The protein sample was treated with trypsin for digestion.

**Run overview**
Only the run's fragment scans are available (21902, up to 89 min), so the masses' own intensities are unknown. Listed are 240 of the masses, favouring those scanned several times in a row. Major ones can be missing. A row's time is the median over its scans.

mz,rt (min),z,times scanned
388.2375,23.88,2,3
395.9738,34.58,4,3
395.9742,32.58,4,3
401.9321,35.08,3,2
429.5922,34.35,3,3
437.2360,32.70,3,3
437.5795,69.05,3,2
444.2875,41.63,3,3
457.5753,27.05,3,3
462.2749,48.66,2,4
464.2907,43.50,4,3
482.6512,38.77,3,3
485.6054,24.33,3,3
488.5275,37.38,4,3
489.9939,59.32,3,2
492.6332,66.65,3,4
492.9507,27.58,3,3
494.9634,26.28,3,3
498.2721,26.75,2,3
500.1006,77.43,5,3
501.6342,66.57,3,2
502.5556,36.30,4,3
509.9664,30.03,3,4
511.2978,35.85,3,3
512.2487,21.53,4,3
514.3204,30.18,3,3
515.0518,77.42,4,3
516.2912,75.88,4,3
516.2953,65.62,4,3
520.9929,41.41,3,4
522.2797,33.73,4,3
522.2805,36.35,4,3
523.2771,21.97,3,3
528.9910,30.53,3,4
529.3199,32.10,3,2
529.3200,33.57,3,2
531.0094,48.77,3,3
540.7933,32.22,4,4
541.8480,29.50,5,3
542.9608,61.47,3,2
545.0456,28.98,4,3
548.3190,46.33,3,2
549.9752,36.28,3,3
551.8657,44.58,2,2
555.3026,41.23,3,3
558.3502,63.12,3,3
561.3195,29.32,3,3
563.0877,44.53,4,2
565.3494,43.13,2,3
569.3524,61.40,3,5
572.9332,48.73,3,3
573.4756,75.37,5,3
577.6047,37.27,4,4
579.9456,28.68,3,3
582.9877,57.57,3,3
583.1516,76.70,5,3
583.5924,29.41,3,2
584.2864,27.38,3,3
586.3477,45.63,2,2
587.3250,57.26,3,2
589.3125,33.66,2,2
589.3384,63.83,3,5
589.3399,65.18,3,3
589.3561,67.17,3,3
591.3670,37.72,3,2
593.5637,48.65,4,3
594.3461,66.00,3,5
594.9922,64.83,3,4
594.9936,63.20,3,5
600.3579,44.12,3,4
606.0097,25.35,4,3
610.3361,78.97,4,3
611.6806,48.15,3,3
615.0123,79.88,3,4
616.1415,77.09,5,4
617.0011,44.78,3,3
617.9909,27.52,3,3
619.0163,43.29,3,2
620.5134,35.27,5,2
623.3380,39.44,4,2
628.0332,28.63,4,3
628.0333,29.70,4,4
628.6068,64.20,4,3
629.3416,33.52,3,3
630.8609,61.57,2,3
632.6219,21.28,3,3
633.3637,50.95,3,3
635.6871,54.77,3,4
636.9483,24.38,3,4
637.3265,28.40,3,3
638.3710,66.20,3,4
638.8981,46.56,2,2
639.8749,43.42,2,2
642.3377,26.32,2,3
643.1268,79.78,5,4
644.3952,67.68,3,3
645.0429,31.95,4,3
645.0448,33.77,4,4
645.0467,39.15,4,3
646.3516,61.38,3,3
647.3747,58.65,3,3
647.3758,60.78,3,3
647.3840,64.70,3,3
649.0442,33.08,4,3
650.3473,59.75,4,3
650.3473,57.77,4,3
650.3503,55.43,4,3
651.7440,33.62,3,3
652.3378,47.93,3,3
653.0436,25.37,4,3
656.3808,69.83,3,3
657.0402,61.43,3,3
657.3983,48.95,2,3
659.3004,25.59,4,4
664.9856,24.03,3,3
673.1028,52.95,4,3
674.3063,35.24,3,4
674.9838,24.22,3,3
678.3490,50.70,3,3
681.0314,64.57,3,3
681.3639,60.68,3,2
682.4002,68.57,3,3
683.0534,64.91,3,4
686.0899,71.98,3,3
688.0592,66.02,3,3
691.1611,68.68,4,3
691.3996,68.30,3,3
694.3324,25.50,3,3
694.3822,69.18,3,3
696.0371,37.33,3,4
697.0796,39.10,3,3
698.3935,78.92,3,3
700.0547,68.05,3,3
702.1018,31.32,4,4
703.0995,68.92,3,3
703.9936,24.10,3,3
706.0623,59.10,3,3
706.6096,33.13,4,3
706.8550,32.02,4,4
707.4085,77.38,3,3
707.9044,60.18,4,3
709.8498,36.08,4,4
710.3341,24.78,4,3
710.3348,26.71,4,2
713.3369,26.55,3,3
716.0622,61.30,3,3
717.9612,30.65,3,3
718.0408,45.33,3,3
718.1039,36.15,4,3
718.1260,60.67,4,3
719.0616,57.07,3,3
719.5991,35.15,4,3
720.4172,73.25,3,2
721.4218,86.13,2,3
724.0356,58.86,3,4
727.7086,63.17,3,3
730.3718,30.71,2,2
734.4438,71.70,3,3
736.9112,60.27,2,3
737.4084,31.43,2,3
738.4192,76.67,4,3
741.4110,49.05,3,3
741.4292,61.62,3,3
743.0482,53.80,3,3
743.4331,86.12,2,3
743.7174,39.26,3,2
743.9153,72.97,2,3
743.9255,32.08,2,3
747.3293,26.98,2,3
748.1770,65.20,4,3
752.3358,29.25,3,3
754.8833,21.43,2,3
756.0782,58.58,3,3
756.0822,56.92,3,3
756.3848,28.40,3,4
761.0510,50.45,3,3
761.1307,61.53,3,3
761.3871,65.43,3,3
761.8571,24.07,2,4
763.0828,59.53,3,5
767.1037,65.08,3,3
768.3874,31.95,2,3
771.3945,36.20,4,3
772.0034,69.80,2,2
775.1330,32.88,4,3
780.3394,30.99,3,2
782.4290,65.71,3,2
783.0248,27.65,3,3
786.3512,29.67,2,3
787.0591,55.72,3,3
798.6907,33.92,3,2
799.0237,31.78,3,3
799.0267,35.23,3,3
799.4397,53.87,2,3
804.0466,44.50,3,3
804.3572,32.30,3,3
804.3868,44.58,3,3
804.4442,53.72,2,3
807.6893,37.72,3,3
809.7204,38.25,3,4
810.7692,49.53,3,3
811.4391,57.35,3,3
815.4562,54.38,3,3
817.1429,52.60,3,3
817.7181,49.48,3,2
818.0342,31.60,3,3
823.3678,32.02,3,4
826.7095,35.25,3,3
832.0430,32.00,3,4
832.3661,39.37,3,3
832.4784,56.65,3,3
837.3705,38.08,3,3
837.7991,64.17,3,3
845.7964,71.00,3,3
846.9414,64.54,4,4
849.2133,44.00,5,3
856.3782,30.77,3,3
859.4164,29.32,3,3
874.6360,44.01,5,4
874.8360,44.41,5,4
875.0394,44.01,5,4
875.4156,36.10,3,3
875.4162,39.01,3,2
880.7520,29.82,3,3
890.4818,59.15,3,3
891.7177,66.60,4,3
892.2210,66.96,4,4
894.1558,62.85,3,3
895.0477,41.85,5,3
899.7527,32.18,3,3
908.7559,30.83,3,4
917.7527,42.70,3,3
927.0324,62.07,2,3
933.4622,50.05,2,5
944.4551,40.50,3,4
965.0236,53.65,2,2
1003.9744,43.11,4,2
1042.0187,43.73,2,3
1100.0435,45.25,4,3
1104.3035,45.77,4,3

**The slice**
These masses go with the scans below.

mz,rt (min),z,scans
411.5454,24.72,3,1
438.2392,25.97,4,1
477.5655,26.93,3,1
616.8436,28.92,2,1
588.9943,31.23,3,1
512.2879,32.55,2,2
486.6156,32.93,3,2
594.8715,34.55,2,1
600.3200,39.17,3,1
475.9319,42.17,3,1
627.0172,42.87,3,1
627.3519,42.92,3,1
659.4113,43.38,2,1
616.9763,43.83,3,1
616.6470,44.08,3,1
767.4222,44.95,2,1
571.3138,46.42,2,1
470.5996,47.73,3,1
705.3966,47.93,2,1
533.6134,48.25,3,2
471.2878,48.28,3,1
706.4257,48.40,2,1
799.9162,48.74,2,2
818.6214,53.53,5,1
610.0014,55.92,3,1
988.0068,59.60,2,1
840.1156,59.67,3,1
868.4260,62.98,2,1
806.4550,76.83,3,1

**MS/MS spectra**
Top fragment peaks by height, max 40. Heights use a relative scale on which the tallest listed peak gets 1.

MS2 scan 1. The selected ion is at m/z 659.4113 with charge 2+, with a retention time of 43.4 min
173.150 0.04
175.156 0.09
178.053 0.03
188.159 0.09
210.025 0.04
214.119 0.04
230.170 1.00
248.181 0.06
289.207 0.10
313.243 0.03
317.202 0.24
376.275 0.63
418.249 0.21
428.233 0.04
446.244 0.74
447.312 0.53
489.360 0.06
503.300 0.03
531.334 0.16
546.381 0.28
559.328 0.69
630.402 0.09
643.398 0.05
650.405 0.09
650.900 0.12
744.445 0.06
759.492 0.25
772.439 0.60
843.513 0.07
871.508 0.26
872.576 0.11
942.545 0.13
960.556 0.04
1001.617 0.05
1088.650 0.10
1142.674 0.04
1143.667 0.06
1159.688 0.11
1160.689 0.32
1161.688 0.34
Shortlist:
1. (tmt)-SELVNVAK(tmt) [0.99]
Peak annotations:
| m/z | ion |
|---|---|
| 214.119 | internal VN |
| 230.170 | intact tag |
| 289.207 | a1 |
| 317.202 | b1 |
| 376.275 | y1 |
| 418.249 | a2 |
| 428.233 | b2-H2O |
| 446.244 | b2 |
| 447.312 | y2 |
| 531.334 | a3 |
| 546.381 | y3 |
| 559.328 | b3 |
| 643.398 | y4-NH3 |
| 650.405 | precursor-H2O++ |
| 650.900 | precursor-NH3++ |
| 744.445 | a5 |
| 759.492 | y5 |
| 772.439 | b5 |
| 843.513 | a6 |
| 871.508 | b6 |
| 872.576 | y6 |
| 942.545 | b7 |
| 1001.617 | y7 |

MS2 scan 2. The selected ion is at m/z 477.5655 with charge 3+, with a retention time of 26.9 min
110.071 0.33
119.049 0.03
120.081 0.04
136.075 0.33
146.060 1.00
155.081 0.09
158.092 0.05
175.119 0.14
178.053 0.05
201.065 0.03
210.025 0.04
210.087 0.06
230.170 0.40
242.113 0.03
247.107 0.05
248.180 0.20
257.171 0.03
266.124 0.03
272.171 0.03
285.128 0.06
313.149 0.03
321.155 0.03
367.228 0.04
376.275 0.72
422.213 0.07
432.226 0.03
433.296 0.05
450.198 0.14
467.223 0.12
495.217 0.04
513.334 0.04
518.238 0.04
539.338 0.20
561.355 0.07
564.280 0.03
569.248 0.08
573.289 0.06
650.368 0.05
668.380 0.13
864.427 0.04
Shortlist: no peptide assigned

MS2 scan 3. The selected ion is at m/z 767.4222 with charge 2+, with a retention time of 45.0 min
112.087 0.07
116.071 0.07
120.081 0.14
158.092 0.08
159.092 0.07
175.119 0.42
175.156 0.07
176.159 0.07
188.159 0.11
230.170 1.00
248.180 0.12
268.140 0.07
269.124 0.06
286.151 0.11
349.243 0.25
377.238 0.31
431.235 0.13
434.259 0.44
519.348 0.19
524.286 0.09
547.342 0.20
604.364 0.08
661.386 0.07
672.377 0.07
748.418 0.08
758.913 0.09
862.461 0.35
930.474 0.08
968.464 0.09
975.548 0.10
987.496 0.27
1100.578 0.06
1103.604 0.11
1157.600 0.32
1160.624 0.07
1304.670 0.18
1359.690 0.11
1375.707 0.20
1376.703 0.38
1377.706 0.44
Shortlist:
1. (tmt)-FGIGGSNLQGAQR [0.99]
Peak annotations:
| m/z | ion |
|---|---|
| 112.087 | imm. R-NH3 |
| 120.081 | imm. F |
| 158.092 | y1-NH3 |
| 175.119 | y1 |
| 230.170 | intact tag |
| 286.151 | y2-NH3 |
| 349.243 | a1 |
| 377.238 | b1 |
| 431.235 | y4 |
| 434.259 | b2 |
| 519.348 | a3 |
| 547.342 | b3 |
| 604.364 | b4 |
| 661.386 | b5 |
| 672.377 | y6 |
| 748.418 | b6 |
| 758.913 | precursor-NH3++ |
| 862.461 | b7 |
| 930.474 | y9 |
| 975.548 | b8 |
| 987.496 | y10 |
| 1100.578 | y11 |
| 1103.604 | b9 |
| 1157.600 | y12 |
| 1160.624 | b10 |

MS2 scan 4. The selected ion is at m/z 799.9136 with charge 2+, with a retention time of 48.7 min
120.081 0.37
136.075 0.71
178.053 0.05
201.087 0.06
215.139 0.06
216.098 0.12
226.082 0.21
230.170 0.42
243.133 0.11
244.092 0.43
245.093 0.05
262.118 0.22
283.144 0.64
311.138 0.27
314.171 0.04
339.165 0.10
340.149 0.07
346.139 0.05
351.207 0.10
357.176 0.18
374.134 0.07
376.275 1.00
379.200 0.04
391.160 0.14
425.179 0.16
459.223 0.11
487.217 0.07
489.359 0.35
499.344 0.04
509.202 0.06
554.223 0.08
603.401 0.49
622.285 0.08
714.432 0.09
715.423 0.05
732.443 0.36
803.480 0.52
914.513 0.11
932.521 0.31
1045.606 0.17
Shortlist:
1. YFNELEAENIK(tmt) [0.99]
Peak annotations:
| m/z | ion |
|---|---|
| 120.081 | imm. F |
| 136.075 | imm. Y |
| 201.087 | internal EA |
| 215.139 | internal EL-CO |
| 216.098 | internal NE-CO |
| 226.082 | internal NE-H2O |
| 230.170 | intact tag |
| 243.133 | internal EL |
| 244.092 | internal NE |
| 245.093 | internal NE M+1 |
| 262.118 | internal FN |
| 283.144 | a2 |
| 311.138 | b2 |
| 314.171 | internal LEA |
| 339.165 | internal NEL-H2O |
| 357.176 | internal NEL |
| 376.275 | y1 |
| 391.160 | internal FNE |
| 425.179 | b3 |
| 489.359 | y2 |
| 554.223 | b4 |
| 603.401 | y3 |
| 714.432 | y4-H2O |
| 715.423 | y4-NH3 |
| 732.443 | y4 |
| 803.480 | y5 |
| 914.513 | y6-H2O |
| 932.521 | y6 |
| 1045.606 | y7 |

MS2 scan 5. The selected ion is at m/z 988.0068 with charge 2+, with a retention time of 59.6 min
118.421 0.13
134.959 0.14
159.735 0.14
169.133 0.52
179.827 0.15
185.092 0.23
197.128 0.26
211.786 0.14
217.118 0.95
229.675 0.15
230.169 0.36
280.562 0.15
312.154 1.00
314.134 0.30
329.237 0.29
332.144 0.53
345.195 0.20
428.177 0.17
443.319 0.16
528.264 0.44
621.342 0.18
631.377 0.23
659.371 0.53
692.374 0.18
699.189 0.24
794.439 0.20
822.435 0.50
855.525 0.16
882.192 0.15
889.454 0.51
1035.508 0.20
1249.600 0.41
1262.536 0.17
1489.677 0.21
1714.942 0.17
Shortlist:
1. (tmt)-VLGC(cam)YPSENVVPVDPT [0.90]
Peak annotations:
| m/z | ion |
|---|---|
| 217.118 | y2 |
| 230.169 | intact tag |
| 312.154 | internal PVD |
| 314.134 | y3-H2O |
| 329.237 | b1 |
| 332.144 | y3 |
| 428.177 | internal PSEN |
| 528.264 | y5 |
| 631.377 | a4 |
| 659.371 | b4 |
| 794.439 | a5 |
| 822.435 | b5 |
| 1249.600 | b9 |

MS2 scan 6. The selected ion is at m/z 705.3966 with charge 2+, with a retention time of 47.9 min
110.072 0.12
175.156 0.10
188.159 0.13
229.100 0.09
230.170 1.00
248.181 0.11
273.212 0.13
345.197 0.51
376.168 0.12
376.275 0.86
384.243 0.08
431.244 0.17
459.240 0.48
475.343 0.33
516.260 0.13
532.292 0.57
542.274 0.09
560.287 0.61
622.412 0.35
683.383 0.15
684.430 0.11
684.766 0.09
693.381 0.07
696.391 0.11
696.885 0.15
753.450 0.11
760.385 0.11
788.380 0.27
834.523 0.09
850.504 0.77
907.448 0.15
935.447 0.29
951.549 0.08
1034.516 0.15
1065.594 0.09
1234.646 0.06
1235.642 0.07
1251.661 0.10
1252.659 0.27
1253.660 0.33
Shortlist:
1. (tmt)-DNTPMFVK(tmt) [0.99]
Peak annotations:
| m/z | ion |
|---|---|
| 229.100 | internal PM |
| 230.170 | intact tag |
| 345.197 | b1 |
| 376.168 | internal PMF |
| 376.275 | y1 |
| 431.244 | a2 |
| 459.240 | b2 |
| 475.343 | y2 |
| 532.292 | a3 |
| 542.274 | b3-H2O |
| 560.287 | b3 |
| 622.412 | y3 |
| 696.391 | precursor-H2O++ |
| 696.885 | precursor-NH3++ |
| 753.450 | y4 |
| 760.385 | a5 |
| 788.380 | b5 |
| 850.504 | y5 |
| 907.448 | a6 |
| 935.447 | b6 |
| 951.549 | y6 |
| 1034.516 | b7 |
| 1065.594 | y7 |

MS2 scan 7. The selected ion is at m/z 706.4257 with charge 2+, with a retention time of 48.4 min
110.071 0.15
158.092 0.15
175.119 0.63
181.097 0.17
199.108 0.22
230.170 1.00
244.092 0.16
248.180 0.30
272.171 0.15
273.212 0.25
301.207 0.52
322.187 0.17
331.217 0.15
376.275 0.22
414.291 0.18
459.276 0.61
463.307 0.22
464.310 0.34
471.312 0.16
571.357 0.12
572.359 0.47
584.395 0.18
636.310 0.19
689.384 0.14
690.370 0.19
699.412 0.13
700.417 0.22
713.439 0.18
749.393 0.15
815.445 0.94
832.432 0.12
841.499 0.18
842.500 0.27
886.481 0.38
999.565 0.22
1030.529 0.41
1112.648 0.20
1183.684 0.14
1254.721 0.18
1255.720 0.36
Shortlist:
1. (tmt)-AIGIEQPSLVR [0.99]
Peak annotations:
| m/z | ion |
|---|---|
| 158.092 | y1-NH3 |
| 175.119 | y1 |
| 230.170 | intact tag |
| 273.212 | a1 |
| 301.207 | b1 |
| 414.291 | b2 |
| 471.312 | b3 |
| 571.357 | y5 |
| 584.395 | b4 |
| 699.412 | y6 |
| 713.439 | b5 |
| 841.499 | b6 |

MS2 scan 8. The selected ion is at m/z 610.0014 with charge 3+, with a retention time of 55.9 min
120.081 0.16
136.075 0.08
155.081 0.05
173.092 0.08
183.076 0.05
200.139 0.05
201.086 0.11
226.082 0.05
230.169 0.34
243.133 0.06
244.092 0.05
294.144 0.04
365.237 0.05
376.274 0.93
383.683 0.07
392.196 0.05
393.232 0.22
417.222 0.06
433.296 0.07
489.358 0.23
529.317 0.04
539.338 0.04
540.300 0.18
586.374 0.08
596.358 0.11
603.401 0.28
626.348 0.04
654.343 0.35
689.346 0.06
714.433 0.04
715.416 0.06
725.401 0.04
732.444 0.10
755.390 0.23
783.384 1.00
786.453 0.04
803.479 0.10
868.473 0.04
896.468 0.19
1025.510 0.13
Relative to scan 4, the neutral mass is about 229.17 Da heavier. Shared peaks include that scan's y1, y2, y3, y4 and y5. Moved by the same mass: scan 4's b2 to 540.300, b3 to 654.343, b4 to 783.384.
Shortlist:
1. (tmt)-YFNELEAENIK(tmt) [0.99]
Peak annotations:
| m/z | ion |
|---|---|
| 120.081 | imm. F |
| 136.075 | imm. Y |
| 173.092 | internal EA-CO |
| 183.076 | internal EA-H2O |
| 201.086 | internal EA |
| 226.082 | internal NE-H2O |
| 230.169 | intact tag |
| 243.133 | internal EL |
| 244.092 | internal NE |
| 365.237 | a1 |
| 376.274 | y1 |
| 393.232 | b1 |
| 489.358 | y2 |
| 540.300 | b2 |
| 586.374 | y3-NH3 |
| 603.401 | y3 |
| 626.348 | a3 |
| 654.343 | b3 |
| 714.433 | y4-H2O |
| 715.416 | y4-NH3 |
| 732.444 | y4 |
| 755.390 | a4 |
| 783.384 | b4 |
| 786.453 | y5-NH3 |
| 803.479 | y5 |
| 868.473 | a5 |
| 896.468 | b5 |
| 1025.510 | b6 |

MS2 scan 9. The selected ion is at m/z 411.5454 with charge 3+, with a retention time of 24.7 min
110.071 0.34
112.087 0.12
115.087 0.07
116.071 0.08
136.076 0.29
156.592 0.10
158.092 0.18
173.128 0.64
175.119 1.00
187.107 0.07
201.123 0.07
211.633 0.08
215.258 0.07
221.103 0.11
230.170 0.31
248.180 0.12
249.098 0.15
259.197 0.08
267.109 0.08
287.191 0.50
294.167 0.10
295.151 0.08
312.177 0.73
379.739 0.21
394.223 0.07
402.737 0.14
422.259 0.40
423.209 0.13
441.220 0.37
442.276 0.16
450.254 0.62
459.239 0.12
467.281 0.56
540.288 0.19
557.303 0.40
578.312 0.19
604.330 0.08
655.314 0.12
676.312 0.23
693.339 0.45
Shortlist:
1. (tmt)-GYQDVEHR [0.99]
Peak annotations:
| m/z | ion |
|---|---|
| 110.071 | imm. H |
| 112.087 | imm. R-NH3 |
| 136.076 | imm. Y |
| 156.592 | y2++ |
| 158.092 | y1-NH3 |
| 175.119 | y1 |
| 230.170 | intact tag |
| 249.098 | internal EH-H2O |
| 259.197 | a1 |
| 267.109 | internal EH |
| 287.191 | b1 |
| 294.167 | y2-H2O |
| 295.151 | y2-NH3 |
| 312.177 | y2 |
| 422.259 | a2 |
| 423.209 | y3-H2O |
| 441.220 | y3 |
| 450.254 | b2 |
| 540.288 | y4 |
| 578.312 | b3 |
| 655.314 | y5 |
| 676.312 | b4-NH3 |
| 693.339 | b4 |

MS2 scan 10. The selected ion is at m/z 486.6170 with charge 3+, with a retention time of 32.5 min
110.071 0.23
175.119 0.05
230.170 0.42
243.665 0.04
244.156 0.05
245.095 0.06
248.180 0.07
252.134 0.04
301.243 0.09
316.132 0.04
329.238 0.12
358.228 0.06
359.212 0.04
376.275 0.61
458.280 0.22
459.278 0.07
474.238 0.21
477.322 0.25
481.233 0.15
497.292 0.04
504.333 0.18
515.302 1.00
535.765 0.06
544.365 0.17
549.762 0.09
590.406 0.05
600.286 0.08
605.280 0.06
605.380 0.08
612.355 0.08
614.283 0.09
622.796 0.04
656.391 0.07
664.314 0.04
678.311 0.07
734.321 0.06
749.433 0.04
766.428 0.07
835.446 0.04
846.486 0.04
Shortlist:
1. (tmt)-VEGPPGSTQK(tmt) [0.99]
Peak annotations:
| m/z | ion |
|---|---|
| 230.170 | intact tag |
| 244.156 | y2-NH3++ |
| 252.134 | internal GPP |
| 301.243 | a1 |
| 329.238 | b1 |
| 376.275 | y1 |
| 458.280 | b2 |
| 497.292 | b3-H2O |
| 504.333 | y2 |
| 515.302 | b3 |
| 605.380 | y3 |
| 612.355 | b4 |
| 749.433 | y5 |
| 766.428 | b6 |
| 835.446 | b7-H2O |
| 846.486 | y6 |

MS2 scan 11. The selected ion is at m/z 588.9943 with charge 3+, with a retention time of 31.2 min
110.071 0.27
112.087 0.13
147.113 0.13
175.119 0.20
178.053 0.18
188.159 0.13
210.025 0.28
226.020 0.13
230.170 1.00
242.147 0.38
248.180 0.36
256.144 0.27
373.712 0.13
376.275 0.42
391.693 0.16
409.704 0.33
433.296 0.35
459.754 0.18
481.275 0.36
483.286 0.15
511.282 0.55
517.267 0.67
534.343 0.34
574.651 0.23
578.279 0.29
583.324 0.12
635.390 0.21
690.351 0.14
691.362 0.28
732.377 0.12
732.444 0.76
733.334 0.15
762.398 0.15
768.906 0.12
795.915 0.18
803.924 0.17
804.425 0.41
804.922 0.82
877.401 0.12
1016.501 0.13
Shortlist:
1. (tmt)-SC(cam)TLARDPTTGK(tmt) [0.99]
Peak annotations:
| m/z | ion |
|---|---|
| 112.087 | imm. R-NH3 |
| 230.170 | intact tag |
| 376.275 | y1 |
| 433.296 | y2 |
| 459.754 | b6++ |
| 517.267 | b7++ |
| 534.343 | y3 |
| 578.279 | b3 |
| 635.390 | y4 |
| 691.362 | b4 |
| 732.444 | y5 |
| 762.398 | b5 |
| 1016.501 | b7-NH3 |

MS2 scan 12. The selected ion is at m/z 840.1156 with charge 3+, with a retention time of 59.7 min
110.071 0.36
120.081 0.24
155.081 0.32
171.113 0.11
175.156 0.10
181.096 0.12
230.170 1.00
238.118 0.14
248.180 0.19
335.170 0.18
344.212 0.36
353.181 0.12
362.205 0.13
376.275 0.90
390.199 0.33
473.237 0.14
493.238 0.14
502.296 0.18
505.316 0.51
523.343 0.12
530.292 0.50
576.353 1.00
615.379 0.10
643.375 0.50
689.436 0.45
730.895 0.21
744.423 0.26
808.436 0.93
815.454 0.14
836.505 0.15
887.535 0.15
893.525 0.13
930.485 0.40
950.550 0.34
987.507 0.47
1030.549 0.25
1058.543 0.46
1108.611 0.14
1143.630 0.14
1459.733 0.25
Shortlist:
1. (tmt)-NWLTADGAPGPTGTGGFIAEK(tmt) [0.99]
Peak annotations:
| m/z | ion |
|---|---|
| 120.081 | imm. F |
| 155.081 | internal PG |
| 230.170 | intact tag |
| 344.212 | b1 |
| 353.181 | internal PGPT |
| 376.275 | y1 |
| 502.296 | a2 |
| 505.316 | y2 |
| 530.292 | b2 |
| 576.353 | y3 |
| 615.379 | a3 |
| 643.375 | b3 |
| 689.436 | y4 |
| 730.895 | y13++ |
| 744.423 | b4 |
| 815.454 | b5 |
| 836.505 | y5 |
| 893.525 | y6 |
| 930.485 | b6 |
| 950.550 | y7 |
| 987.507 | b7 |
| 1030.549 | a8 |
| 1058.543 | b8 |
| 1108.611 | y9 |

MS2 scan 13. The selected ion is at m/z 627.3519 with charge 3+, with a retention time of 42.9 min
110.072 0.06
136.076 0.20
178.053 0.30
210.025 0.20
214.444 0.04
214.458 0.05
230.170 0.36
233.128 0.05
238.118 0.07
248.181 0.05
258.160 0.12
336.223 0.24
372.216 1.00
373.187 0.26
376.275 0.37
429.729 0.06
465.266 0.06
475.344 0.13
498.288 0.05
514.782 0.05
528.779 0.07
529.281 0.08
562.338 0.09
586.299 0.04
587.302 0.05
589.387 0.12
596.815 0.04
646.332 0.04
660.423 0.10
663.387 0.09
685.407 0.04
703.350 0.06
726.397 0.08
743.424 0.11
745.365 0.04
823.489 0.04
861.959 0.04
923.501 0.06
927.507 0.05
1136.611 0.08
Shortlist:
1. (tmt)-ERLDPSEYANVK(tmt) with an M+1 precursor [0.99]
Peak annotations:
| m/z | ion |
|---|---|
| 136.076 | imm. Y |
| 230.170 | intact tag |
| 258.160 | b2++ |
| 372.216 | b4++ |
| 376.275 | y1 |
| 475.344 | y2 |
| 498.288 | b2-NH3 |
| 528.779 | b7++ |
| 529.281 | b7++ M+1 |
| 589.387 | y3 |
| 660.423 | y4 |
| 726.397 | b4-NH3 |
| 743.424 | b4 |
| 823.489 | y5 |
| 927.507 | b6 |
| 1136.611 | y8 |

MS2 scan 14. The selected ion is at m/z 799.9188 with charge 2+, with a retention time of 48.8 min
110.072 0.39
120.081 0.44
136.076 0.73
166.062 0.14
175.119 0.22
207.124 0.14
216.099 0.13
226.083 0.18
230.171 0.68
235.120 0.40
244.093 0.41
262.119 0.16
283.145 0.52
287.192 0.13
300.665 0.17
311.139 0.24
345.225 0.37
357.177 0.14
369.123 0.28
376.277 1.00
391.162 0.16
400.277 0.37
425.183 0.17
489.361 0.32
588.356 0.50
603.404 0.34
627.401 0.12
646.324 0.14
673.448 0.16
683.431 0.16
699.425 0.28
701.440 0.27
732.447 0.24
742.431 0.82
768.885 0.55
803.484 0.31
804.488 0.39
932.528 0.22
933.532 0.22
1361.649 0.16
The same precursor as scan 4 and at about the same time. Recurring here: scan 4's b2, b3, y1, y2, y3, y4, y5 and y6.
Shortlist:
1. YFNELEAENIK(tmt) [0.99]
Peak annotations:
| m/z | ion |
|---|---|
| 120.081 | imm. F |
| 136.076 | imm. Y |
| 230.171 | intact tag |
| 283.145 | a2 |
| 311.139 | b2 |
| 357.177 | internal NEL |
| 376.277 | y1 |
| 391.162 | internal FNE |
| 425.183 | b3 |
| 489.361 | y2 |
| 603.404 | y3 |
| 732.447 | y4 |
| 803.484 | y5 |
| 932.528 | y6 |
| 933.532 | y6 M+1 |

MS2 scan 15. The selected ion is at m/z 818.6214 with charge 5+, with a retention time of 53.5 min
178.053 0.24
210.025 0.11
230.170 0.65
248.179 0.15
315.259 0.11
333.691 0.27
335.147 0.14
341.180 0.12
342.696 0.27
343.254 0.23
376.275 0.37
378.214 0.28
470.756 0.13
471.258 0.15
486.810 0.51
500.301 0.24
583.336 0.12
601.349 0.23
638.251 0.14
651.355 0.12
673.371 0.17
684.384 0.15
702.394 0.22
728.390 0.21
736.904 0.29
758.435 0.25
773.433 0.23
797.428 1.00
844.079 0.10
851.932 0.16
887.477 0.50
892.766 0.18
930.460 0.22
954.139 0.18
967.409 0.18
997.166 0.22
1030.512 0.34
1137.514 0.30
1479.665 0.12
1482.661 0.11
Shortlist:
1. (tmt)-AAGATTANITQAIEQMRGGESVN(deam)DQGAEDQRQALK(tmt) [0.45]
2. (tmt)-AAGATTANITQAIEQMRGGESVNDQGAEDQRQALK(tmt) with an M+1 precursor [0.35]
3. something unlisted [0.20]
A deamidated peptide is hard to tell from a heavier isotope of the unmodified one.
Peak annotations (best match):
| m/z | ion |
|---|---|
| 230.170 | intact tag |
| 376.275 | y1 |
| 486.810 | y6++ |
| 500.301 | b4 |
| 583.336 | b5-H2O |
| 601.349 | b5 |
| 684.384 | b6-H2O |
| 702.394 | b6 |
| 728.390 | y11-NH3++ |
| 736.904 | y11++ |
| 773.433 | b7 |
| 851.932 | y13++ |
| 887.477 | b8 |
| 892.766 | y22+++ |
| 930.460 | y23+++ |
| 954.139 | y24+++ |
| 1030.512 | y26+++ |

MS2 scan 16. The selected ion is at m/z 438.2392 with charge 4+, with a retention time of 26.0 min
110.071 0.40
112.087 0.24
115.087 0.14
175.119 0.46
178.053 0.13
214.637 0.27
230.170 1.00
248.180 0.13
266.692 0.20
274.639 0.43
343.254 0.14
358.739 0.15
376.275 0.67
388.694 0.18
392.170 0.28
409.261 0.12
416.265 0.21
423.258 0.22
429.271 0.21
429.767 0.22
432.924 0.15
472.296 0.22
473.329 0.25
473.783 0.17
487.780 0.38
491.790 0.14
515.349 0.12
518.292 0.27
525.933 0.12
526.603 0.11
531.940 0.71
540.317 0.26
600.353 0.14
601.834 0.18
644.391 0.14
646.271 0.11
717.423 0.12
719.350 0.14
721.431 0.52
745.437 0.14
Shortlist:
1. (tmt)-EK(tmt)EELDRGC(cam)R [0.99]
Peak annotations:
| m/z | ion |
|---|---|
| 112.087 | imm. R-NH3 |
| 175.119 | y1 |
| 230.170 | intact tag |
| 274.639 | y4++ |
| 358.739 | b2++ |
| 388.694 | y6++ |
| 392.170 | y3 |
| 423.258 | b3++ |
| 487.780 | b4++ |
| 601.834 | b6++ |
| 646.271 | y5-NH3 |

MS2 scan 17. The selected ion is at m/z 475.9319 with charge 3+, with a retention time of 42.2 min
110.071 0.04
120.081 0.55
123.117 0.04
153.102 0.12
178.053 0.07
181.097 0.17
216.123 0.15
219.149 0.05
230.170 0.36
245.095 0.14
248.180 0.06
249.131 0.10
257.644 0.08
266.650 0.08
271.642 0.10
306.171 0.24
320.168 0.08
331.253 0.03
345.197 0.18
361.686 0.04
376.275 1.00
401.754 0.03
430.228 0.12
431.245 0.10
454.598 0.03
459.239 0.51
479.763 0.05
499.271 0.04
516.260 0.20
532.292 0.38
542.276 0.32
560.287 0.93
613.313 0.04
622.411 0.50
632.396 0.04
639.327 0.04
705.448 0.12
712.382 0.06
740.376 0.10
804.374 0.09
Relative to scan 6, the neutral mass is about 16.00 Da heavier. Shared peaks include that scan's b1, b2, b3, y1 and y3. Shifted by that mass: that scan's b5 to 804.374.
Shortlist:
1. (tmt)-DNTPM(ox)FVK(tmt) [0.99]
Peak annotations:
| m/z | ion |
|---|---|
| 120.081 | imm. F |
| 230.170 | intact tag |
| 245.095 | internal PM(ox) |
| 345.197 | b1 |
| 376.275 | y1 |
| 431.245 | a2 |
| 454.598 | precursor-CH4SO+++ |
| 459.239 | b2 |
| 532.292 | a3 |
| 542.276 | b3-H2O |
| 560.287 | b3 |
| 622.411 | y3 |
| 639.327 | b4-H2O |
| 705.448 | y4-CH4SO |
| 740.376 | b5-CH4SO |
| 804.374 | b5 |

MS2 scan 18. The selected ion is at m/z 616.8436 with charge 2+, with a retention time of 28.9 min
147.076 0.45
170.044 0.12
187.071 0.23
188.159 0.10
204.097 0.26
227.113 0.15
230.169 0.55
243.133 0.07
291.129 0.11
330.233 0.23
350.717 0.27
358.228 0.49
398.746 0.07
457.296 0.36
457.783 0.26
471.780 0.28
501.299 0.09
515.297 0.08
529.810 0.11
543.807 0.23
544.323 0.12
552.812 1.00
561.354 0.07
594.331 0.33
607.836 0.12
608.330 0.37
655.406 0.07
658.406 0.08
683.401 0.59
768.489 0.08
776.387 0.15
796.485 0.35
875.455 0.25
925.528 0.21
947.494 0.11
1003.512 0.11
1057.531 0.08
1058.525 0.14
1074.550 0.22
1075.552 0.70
Shortlist:
1. (tmt)-QVSRLESGQ [0.99]
Peak annotations:
| m/z | ion |
|---|---|
| 147.076 | y1 |
| 187.071 | y2-NH3 |
| 204.097 | y2 |
| 230.169 | intact tag |
| 243.133 | internal LE |
| 291.129 | y3 |
| 330.233 | a1 |
| 350.717 | b4++ |
| 358.228 | b1 |
| 398.746 | b5-NH3++ |
| 457.296 | b2 |
| 471.780 | b6++ |
| 515.297 | b7++ |
| 543.807 | b8++ |
| 544.323 | b3 |
| 607.836 | precursor-H2O++ |
| 608.330 | precursor-NH3++ |
| 683.401 | b4-NH3 |
| 776.387 | y7 |
| 796.485 | b5-NH3 |
| 875.455 | y8 |
| 925.528 | b6-NH3 |

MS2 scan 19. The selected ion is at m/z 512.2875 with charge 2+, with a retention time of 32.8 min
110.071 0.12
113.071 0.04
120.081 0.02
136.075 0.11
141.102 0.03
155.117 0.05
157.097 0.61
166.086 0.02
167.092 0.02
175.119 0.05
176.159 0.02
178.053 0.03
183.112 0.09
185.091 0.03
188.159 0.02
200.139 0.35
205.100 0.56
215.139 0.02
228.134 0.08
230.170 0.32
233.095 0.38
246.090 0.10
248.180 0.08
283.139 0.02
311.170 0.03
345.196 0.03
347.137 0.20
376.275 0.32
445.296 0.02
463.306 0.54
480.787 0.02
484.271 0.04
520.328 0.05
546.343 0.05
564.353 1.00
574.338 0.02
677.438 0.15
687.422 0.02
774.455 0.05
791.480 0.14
Shortlist:
1. TMNITSK(tmt) [0.99]
Peak annotations:
| m/z | ion |
|---|---|
| 200.139 | internal NI-CO |
| 205.100 | a2 |
| 215.139 | internal IT |
| 228.134 | internal NI |
| 230.170 | intact tag |
| 233.095 | b2 |
| 246.090 | internal MN |
| 347.137 | b3 |
| 376.275 | y1 |
| 445.296 | y2-H2O |
| 463.306 | y2 |
| 546.343 | y3-H2O |
| 564.353 | y3 |
| 677.438 | y4 |
| 774.455 | y5-NH3 |
| 791.480 | y5 |

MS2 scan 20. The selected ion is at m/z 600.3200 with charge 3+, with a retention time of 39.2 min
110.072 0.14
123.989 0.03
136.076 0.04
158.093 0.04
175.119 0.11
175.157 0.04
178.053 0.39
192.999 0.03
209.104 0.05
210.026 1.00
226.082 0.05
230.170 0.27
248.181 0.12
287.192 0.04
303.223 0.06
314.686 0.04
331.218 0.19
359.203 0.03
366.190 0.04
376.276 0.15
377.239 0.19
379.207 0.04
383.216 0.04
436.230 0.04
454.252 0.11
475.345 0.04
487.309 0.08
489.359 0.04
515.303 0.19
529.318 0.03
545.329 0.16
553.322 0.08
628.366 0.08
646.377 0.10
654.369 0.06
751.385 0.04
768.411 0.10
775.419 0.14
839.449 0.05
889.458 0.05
Shortlist:
1. (tmt)-FPATENAANTVAHAR [0.99]
Peak annotations:
| m/z | ion |
|---|---|
| 110.072 | imm. H |
| 158.093 | y1-NH3 |
| 175.119 | y1 |
| 230.170 | intact tag |
| 366.190 | y3-NH3 |
| 377.239 | b1 |
| 379.207 | internal VAHA |
| 383.216 | y3 |
| 454.252 | y4 |
| 545.329 | b3 |
| 553.322 | y5 |
| 628.366 | b4-H2O |
| 646.377 | b4 |
| 654.369 | y6 |
| 751.385 | y7-NH3 |
| 768.411 | y7 |
| 775.419 | b5 |
| 839.449 | y8 |
| 889.458 | b6 |

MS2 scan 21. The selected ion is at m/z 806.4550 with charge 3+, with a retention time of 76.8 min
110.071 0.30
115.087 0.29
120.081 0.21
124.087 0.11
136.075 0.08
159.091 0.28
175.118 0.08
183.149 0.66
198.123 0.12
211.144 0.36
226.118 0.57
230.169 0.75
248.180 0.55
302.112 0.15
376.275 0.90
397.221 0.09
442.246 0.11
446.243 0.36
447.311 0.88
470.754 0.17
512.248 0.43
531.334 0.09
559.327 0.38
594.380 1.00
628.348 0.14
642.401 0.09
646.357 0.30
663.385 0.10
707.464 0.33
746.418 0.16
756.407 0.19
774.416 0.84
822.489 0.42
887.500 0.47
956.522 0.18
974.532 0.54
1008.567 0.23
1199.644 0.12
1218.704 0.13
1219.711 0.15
Shortlist:
1. (tmt)-SELSQLSPQPLWDIFAK(tmt) [0.99]
Peak annotations:
| m/z | ion |
|---|---|
| 120.081 | imm. F |
| 159.091 | imm. W |
| 183.149 | internal PL-CO |
| 198.123 | internal PQ-CO |
| 211.144 | internal PL |
| 226.118 | internal PQ |
| 230.169 | intact tag |
| 302.112 | internal WD |
| 376.275 | y1 |
| 397.221 | internal PLW |
| 446.243 | b2 |
| 447.311 | y2 |
| 512.248 | internal PLWD |
| 531.334 | a3 |
| 559.327 | b3 |
| 594.380 | y3 |
| 628.348 | b4-H2O |
| 646.357 | b4 |
| 707.464 | y4 |
| 746.418 | a5 |
| 756.407 | b5-H2O |
| 774.416 | b5 |
| 822.489 | y5 |
| 887.500 | b6 |
| 956.522 | b7-H2O |
| 974.532 | b7 |
| 1008.567 | y6 |
| 1199.644 | b9 |
| 1218.704 | y8 |
| 1219.711 | y8 M+1 |

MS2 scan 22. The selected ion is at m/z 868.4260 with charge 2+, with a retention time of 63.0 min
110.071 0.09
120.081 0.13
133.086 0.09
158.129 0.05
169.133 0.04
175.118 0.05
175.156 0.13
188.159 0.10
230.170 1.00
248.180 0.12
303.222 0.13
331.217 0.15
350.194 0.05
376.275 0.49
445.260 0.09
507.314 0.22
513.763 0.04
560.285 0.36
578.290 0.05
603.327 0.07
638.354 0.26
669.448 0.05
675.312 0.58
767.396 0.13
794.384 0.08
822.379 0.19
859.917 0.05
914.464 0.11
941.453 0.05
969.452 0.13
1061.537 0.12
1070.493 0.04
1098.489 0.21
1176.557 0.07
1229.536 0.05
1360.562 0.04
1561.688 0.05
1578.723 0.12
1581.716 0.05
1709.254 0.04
Shortlist:
1. (tmt)-TNDDFFEMMK(tmt) [0.99]
Peak annotations:
| m/z | ion |
|---|---|
| 120.081 | imm. F |
| 230.170 | intact tag |
| 303.222 | a1 |
| 331.217 | b1 |
| 376.275 | y1 |
| 445.260 | b2 |
| 507.314 | y2 |
| 560.285 | b3 |
| 638.354 | y3 |
| 675.312 | b4 |
| 767.396 | y4 |
| 794.384 | a5 |
| 822.379 | b5 |
| 859.917 | precursor-NH3++ |
| 914.464 | y5 |
| 941.453 | a6 |
| 969.452 | b6 |
| 1061.537 | y6 |
| 1070.493 | a7 |
| 1098.489 | b7 |
| 1176.557 | y7 |
| 1229.536 | b8 |
| 1360.562 | b9 |

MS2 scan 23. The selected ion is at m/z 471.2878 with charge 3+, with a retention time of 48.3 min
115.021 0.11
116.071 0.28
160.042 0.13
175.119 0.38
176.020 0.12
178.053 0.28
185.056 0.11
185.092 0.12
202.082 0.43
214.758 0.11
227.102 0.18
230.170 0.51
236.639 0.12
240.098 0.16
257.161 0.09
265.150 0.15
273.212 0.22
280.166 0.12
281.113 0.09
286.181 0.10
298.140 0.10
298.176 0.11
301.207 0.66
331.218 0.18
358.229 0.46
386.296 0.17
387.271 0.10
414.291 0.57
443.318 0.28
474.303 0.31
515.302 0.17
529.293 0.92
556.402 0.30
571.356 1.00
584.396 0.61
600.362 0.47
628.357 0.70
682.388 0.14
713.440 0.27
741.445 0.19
The same neutral mass as scan 7, at another charge and at about the same time. Recurring here: scan 7's b1, b2, b4, b5, y1 and y5.
Shortlist:
1. (tmt)-AIGIEQPSLVR [0.99]
Peak annotations:
| m/z | ion |
|---|---|
| 175.119 | y1 |
| 185.092 | internal PS |
| 230.170 | intact tag |
| 257.161 | y2-NH3 |
| 273.212 | a1 |
| 280.166 | internal PSL-H2O |
| 286.181 | y5++ |
| 298.176 | internal PSL |
| 301.207 | b1 |
| 386.296 | a2 |
| 387.271 | y3 |
| 414.291 | b2 |
| 443.318 | a3 |
| 474.303 | y4 |
| 556.402 | a4 |
| 571.356 | y5 |
| 584.396 | b4 |
| 682.388 | y6-NH3 |
| 713.440 | b5 |

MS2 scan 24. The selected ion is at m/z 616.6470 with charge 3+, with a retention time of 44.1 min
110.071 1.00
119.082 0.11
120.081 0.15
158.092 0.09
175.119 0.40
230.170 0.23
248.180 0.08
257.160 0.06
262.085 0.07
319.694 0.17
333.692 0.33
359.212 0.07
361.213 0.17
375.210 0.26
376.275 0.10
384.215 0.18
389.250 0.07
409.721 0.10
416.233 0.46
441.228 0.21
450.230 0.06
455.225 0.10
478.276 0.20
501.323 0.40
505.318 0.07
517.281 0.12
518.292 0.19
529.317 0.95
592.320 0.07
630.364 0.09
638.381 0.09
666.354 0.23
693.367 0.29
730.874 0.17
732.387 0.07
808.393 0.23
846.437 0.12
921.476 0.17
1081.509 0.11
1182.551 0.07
Shortlist:
1. (tmt)-EGIHTC(cam)LDTNGFVR [0.99]
Peak annotations:
| m/z | ion |
|---|---|
| 110.071 | imm. H |
| 120.081 | imm. F |
| 158.092 | y1-NH3 |
| 175.119 | y1 |
| 230.170 | intact tag |
| 257.160 | y2-NH3 |
| 262.085 | internal TC(cam) |
| 333.692 | b4++ |
| 359.212 | b1 |
| 375.210 | b5-H2O++ |
| 384.215 | b5++ |
| 416.233 | b2 |
| 455.225 | b6-H2O++ |
| 478.276 | y4 |
| 501.323 | a3 |
| 529.317 | b3 |
| 592.320 | y5 |
| 693.367 | y6 |
| 808.393 | y7 |
| 921.476 | y8 |
| 1081.509 | y9 |
| 1182.551 | y10 |
Probably co-isolated: (tmt)-TGELTRTEVDELTR/3 at m/z 617.00, with y3 389.250, b3 517.281, y4 518.292, b4 630.364, y6 732.387

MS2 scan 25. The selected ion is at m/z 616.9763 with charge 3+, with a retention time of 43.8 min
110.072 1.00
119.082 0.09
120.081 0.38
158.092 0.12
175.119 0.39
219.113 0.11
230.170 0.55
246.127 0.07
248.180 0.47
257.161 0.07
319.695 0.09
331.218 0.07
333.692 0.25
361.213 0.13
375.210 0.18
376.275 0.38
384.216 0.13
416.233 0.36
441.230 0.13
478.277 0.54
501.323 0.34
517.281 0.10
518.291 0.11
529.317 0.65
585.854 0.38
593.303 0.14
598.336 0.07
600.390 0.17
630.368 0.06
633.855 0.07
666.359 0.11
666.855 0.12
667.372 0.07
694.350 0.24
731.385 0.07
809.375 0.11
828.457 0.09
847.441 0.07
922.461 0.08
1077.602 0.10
Compared with scan 24, the neutral mass is about 0.99 Da heavier. Recurring here: that scan's b2, b3, b4++, b5++, y1 and y4. Shifted by that mass: that scan's y5 to 593.303, y6 to 694.350, y7 to 809.375, y8 to 922.461.
Shortlist:
1. (tmt)-EGIHTC(cam)LDTN(deam)GFVR [0.99]
Peak annotations:
| m/z | ion |
|---|---|
| 110.072 | imm. H |
| 120.081 | imm. F |
| 158.092 | y1-NH3 |
| 175.119 | y1 |
| 230.170 | intact tag |
| 257.161 | y2-NH3 |
| 331.218 | a1 |
| 333.692 | b4++ |
| 375.210 | b5-H2O++ |
| 384.216 | b5++ |
| 416.233 | b2 |
| 478.277 | y4 |
| 501.323 | a3 |
| 529.317 | b3 |
| 593.303 | y5 |
| 694.350 | y6 |
| 809.375 | y7 |
| 922.461 | y8 |

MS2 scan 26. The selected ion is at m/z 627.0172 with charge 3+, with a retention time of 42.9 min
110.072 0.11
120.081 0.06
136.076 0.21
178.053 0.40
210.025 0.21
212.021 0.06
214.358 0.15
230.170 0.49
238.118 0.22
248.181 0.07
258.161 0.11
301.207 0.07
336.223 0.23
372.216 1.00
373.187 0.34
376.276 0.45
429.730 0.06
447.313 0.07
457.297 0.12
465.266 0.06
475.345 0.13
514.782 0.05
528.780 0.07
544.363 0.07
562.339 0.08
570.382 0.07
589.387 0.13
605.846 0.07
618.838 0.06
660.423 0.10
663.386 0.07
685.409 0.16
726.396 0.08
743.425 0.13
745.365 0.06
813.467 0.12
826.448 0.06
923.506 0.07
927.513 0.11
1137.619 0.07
Shortlist:
1. (tmt)-ERLDPSEYANVK(tmt) [0.99]
Peak annotations:
| m/z | ion |
|---|---|
| 136.076 | imm. Y |
| 230.170 | intact tag |
| 258.161 | b2++ |
| 372.216 | b4++ |
| 376.276 | y1 |
| 475.345 | y2 |
| 528.780 | b7++ |
| 589.387 | y3 |
| 660.423 | y4 |
| 726.396 | b4-NH3 |
| 743.425 | b4 |
| 927.513 | b6 |

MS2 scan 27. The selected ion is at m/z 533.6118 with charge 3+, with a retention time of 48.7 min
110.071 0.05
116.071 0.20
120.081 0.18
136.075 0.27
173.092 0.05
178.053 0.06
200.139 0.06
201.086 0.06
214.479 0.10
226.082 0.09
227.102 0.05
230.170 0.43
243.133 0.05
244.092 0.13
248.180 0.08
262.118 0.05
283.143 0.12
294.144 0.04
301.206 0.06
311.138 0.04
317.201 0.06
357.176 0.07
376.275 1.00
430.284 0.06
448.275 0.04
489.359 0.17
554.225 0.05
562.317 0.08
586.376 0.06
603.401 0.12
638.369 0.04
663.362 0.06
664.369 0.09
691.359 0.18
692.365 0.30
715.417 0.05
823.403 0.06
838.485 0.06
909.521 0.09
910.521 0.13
Same neutral mass as scan 4, in a different charge state and at about the same time. Recurring here: scan 4's b2, b4, y1, y2 and y3.
Shortlist:
1. YFNELEAENIK(tmt) [0.99]
Peak annotations:
| m/z | ion |
|---|---|
| 120.081 | imm. F |
| 136.075 | imm. Y |
| 173.092 | internal EA-CO |
| 201.086 | internal EA |
| 226.082 | internal NE-H2O |
| 230.170 | intact tag |
| 243.133 | internal EL |
| 244.092 | internal NE |
| 262.118 | internal FN |
| 283.143 | a2 |
| 311.138 | b2 |
| 357.176 | internal NEL |
| 376.275 | y1 |
| 489.359 | y2 |
| 554.225 | b4 |
| 586.376 | y3-NH3 |
| 603.401 | y3 |
| 715.417 | y4-NH3 |

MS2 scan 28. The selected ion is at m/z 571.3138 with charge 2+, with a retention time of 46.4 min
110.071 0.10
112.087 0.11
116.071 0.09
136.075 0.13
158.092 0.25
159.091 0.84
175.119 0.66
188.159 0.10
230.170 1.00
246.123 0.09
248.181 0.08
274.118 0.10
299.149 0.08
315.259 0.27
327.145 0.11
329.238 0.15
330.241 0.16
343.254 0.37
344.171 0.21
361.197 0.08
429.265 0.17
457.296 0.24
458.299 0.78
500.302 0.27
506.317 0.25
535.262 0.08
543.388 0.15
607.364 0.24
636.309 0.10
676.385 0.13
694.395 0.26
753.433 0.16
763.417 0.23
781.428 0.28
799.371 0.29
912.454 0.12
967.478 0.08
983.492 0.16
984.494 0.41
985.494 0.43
Shortlist:
1. (tmt)-LYTSSWR [0.99]
Peak annotations:
| m/z | ion |
|---|---|
| 112.087 | imm. R-NH3 |
| 136.075 | imm. Y |
| 158.092 | y1-NH3 |
| 159.091 | imm. W |
| 175.119 | y1 |
| 230.170 | intact tag |
| 246.123 | internal SW-CO |
| 274.118 | internal SW |
| 315.259 | a1 |
| 343.254 | b1 |
| 344.171 | y2-NH3 |
| 361.197 | y2 |
| 506.317 | b2 |
| 535.262 | y4 |
| 607.364 | b3 |
| 636.309 | y5 |
| 676.385 | b4-H2O |
| 694.395 | b4 |
| 753.433 | a5 |
| 763.417 | b5-H2O |
| 781.428 | b5 |
| 799.371 | y6 |

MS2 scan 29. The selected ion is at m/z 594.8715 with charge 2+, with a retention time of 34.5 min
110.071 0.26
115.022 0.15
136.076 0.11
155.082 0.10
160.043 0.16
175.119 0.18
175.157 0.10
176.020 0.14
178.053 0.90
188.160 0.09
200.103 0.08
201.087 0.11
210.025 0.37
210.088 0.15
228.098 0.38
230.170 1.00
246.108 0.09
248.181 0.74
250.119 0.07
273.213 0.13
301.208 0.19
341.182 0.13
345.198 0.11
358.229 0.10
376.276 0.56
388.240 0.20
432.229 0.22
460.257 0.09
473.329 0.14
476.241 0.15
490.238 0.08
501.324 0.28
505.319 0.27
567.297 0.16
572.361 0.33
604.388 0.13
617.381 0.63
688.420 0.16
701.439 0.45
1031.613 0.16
Shortlist:
1. (tmt)-ASLAPGSK(tmt) [0.98]
Peak annotations:
| m/z | ion |
|---|---|
| 230.170 | intact tag |
| 273.213 | a1 |
| 301.208 | b1 |
| 376.276 | y1 |
| 388.240 | b2 |
| 473.329 | a3 |
| 501.324 | b3 |
| 572.361 | b4 |
| 617.381 | y4 |
| 688.420 | y5 |

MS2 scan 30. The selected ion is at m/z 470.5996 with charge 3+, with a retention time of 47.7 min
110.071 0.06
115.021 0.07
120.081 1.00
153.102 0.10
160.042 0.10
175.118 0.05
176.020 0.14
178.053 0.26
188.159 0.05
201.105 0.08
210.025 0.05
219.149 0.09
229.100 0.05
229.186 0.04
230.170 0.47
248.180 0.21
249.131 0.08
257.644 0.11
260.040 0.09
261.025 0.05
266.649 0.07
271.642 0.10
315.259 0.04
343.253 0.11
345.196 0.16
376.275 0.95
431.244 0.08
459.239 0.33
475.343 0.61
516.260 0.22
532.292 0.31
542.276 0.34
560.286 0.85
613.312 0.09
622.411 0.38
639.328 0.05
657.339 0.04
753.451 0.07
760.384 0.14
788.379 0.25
Same neutral mass as scan 6, in a different charge state and at about the same time. Shared peaks include scan 6's b1, b2, b3, b5, y1, y2, y3 and y4.
Shortlist:
1. (tmt)-DNTPMFVK(tmt) [0.99]
Peak annotations:
| m/z | ion |
|---|---|
| 120.081 | imm. F |
| 201.105 | internal PM-CO |
| 229.100 | internal PM |
| 230.170 | intact tag |
| 345.196 | b1 |
| 376.275 | y1 |
| 431.244 | a2 |
| 459.239 | b2 |
| 475.343 | y2 |
| 532.292 | a3 |
| 542.276 | b3-H2O |
| 560.286 | b3 |
| 622.411 | y3 |
| 639.328 | b4-H2O |
| 657.339 | b4 |
| 753.451 | y4 |
| 760.384 | a5 |
| 788.379 | b5 |

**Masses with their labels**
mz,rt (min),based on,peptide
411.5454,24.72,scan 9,(tmt)-GYQDVEHR
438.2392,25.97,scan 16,(tmt)-EK(tmt)EELDRGC(cam)R
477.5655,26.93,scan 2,unknown
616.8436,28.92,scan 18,(tmt)-QVSRLESGQ
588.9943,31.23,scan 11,(tmt)-SC(cam)TLARDPTTGK(tmt)
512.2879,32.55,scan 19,TMNITSK(tmt)
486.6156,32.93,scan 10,(tmt)-VEGPPGSTQK(tmt)
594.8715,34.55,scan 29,(tmt)-ASLAPGSK(tmt)
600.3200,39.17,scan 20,(tmt)-FPATENAANTVAHAR
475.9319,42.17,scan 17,(tmt)-DNTPM(ox)FVK(tmt)
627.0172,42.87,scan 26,(tmt)-ERLDPSEYANVK(tmt)
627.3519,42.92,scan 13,(tmt)-ERLDPSEYANVK(tmt) with an M+1 precursor
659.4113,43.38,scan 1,(tmt)-SELVNVAK(tmt)
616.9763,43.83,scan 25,(tmt)-EGIHTC(cam)LDTN(deam)GFVR
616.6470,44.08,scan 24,(tmt)-EGIHTC(cam)LDTNGFVR
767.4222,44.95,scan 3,(tmt)-FGIGGSNLQGAQR
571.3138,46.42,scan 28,(tmt)-LYTSSWR
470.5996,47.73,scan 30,(tmt)-DNTPMFVK(tmt)
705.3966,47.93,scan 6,(tmt)-DNTPMFVK(tmt)
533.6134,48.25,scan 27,YFNELEAENIK(tmt)
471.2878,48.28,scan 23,(tmt)-AIGIEQPSLVR
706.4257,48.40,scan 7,(tmt)-AIGIEQPSLVR
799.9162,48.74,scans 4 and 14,YFNELEAENIK(tmt)
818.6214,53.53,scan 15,(tmt)-AAGATTANITQAIEQMRGGESVN(deam)DQGAEDQRQALK(tmt) (only a guess)
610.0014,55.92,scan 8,(tmt)-YFNELEAENIK(tmt)
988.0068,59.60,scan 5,(tmt)-VLGC(cam)YPSENVVPVDPT
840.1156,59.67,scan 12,(tmt)-NWLTADGAPGPTGTGGFIAEK(tmt)
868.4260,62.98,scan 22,(tmt)-TNDDFFEMMK(tmt)
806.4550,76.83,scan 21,(tmt)-SELSQLSPQPLWDIFAK(tmt)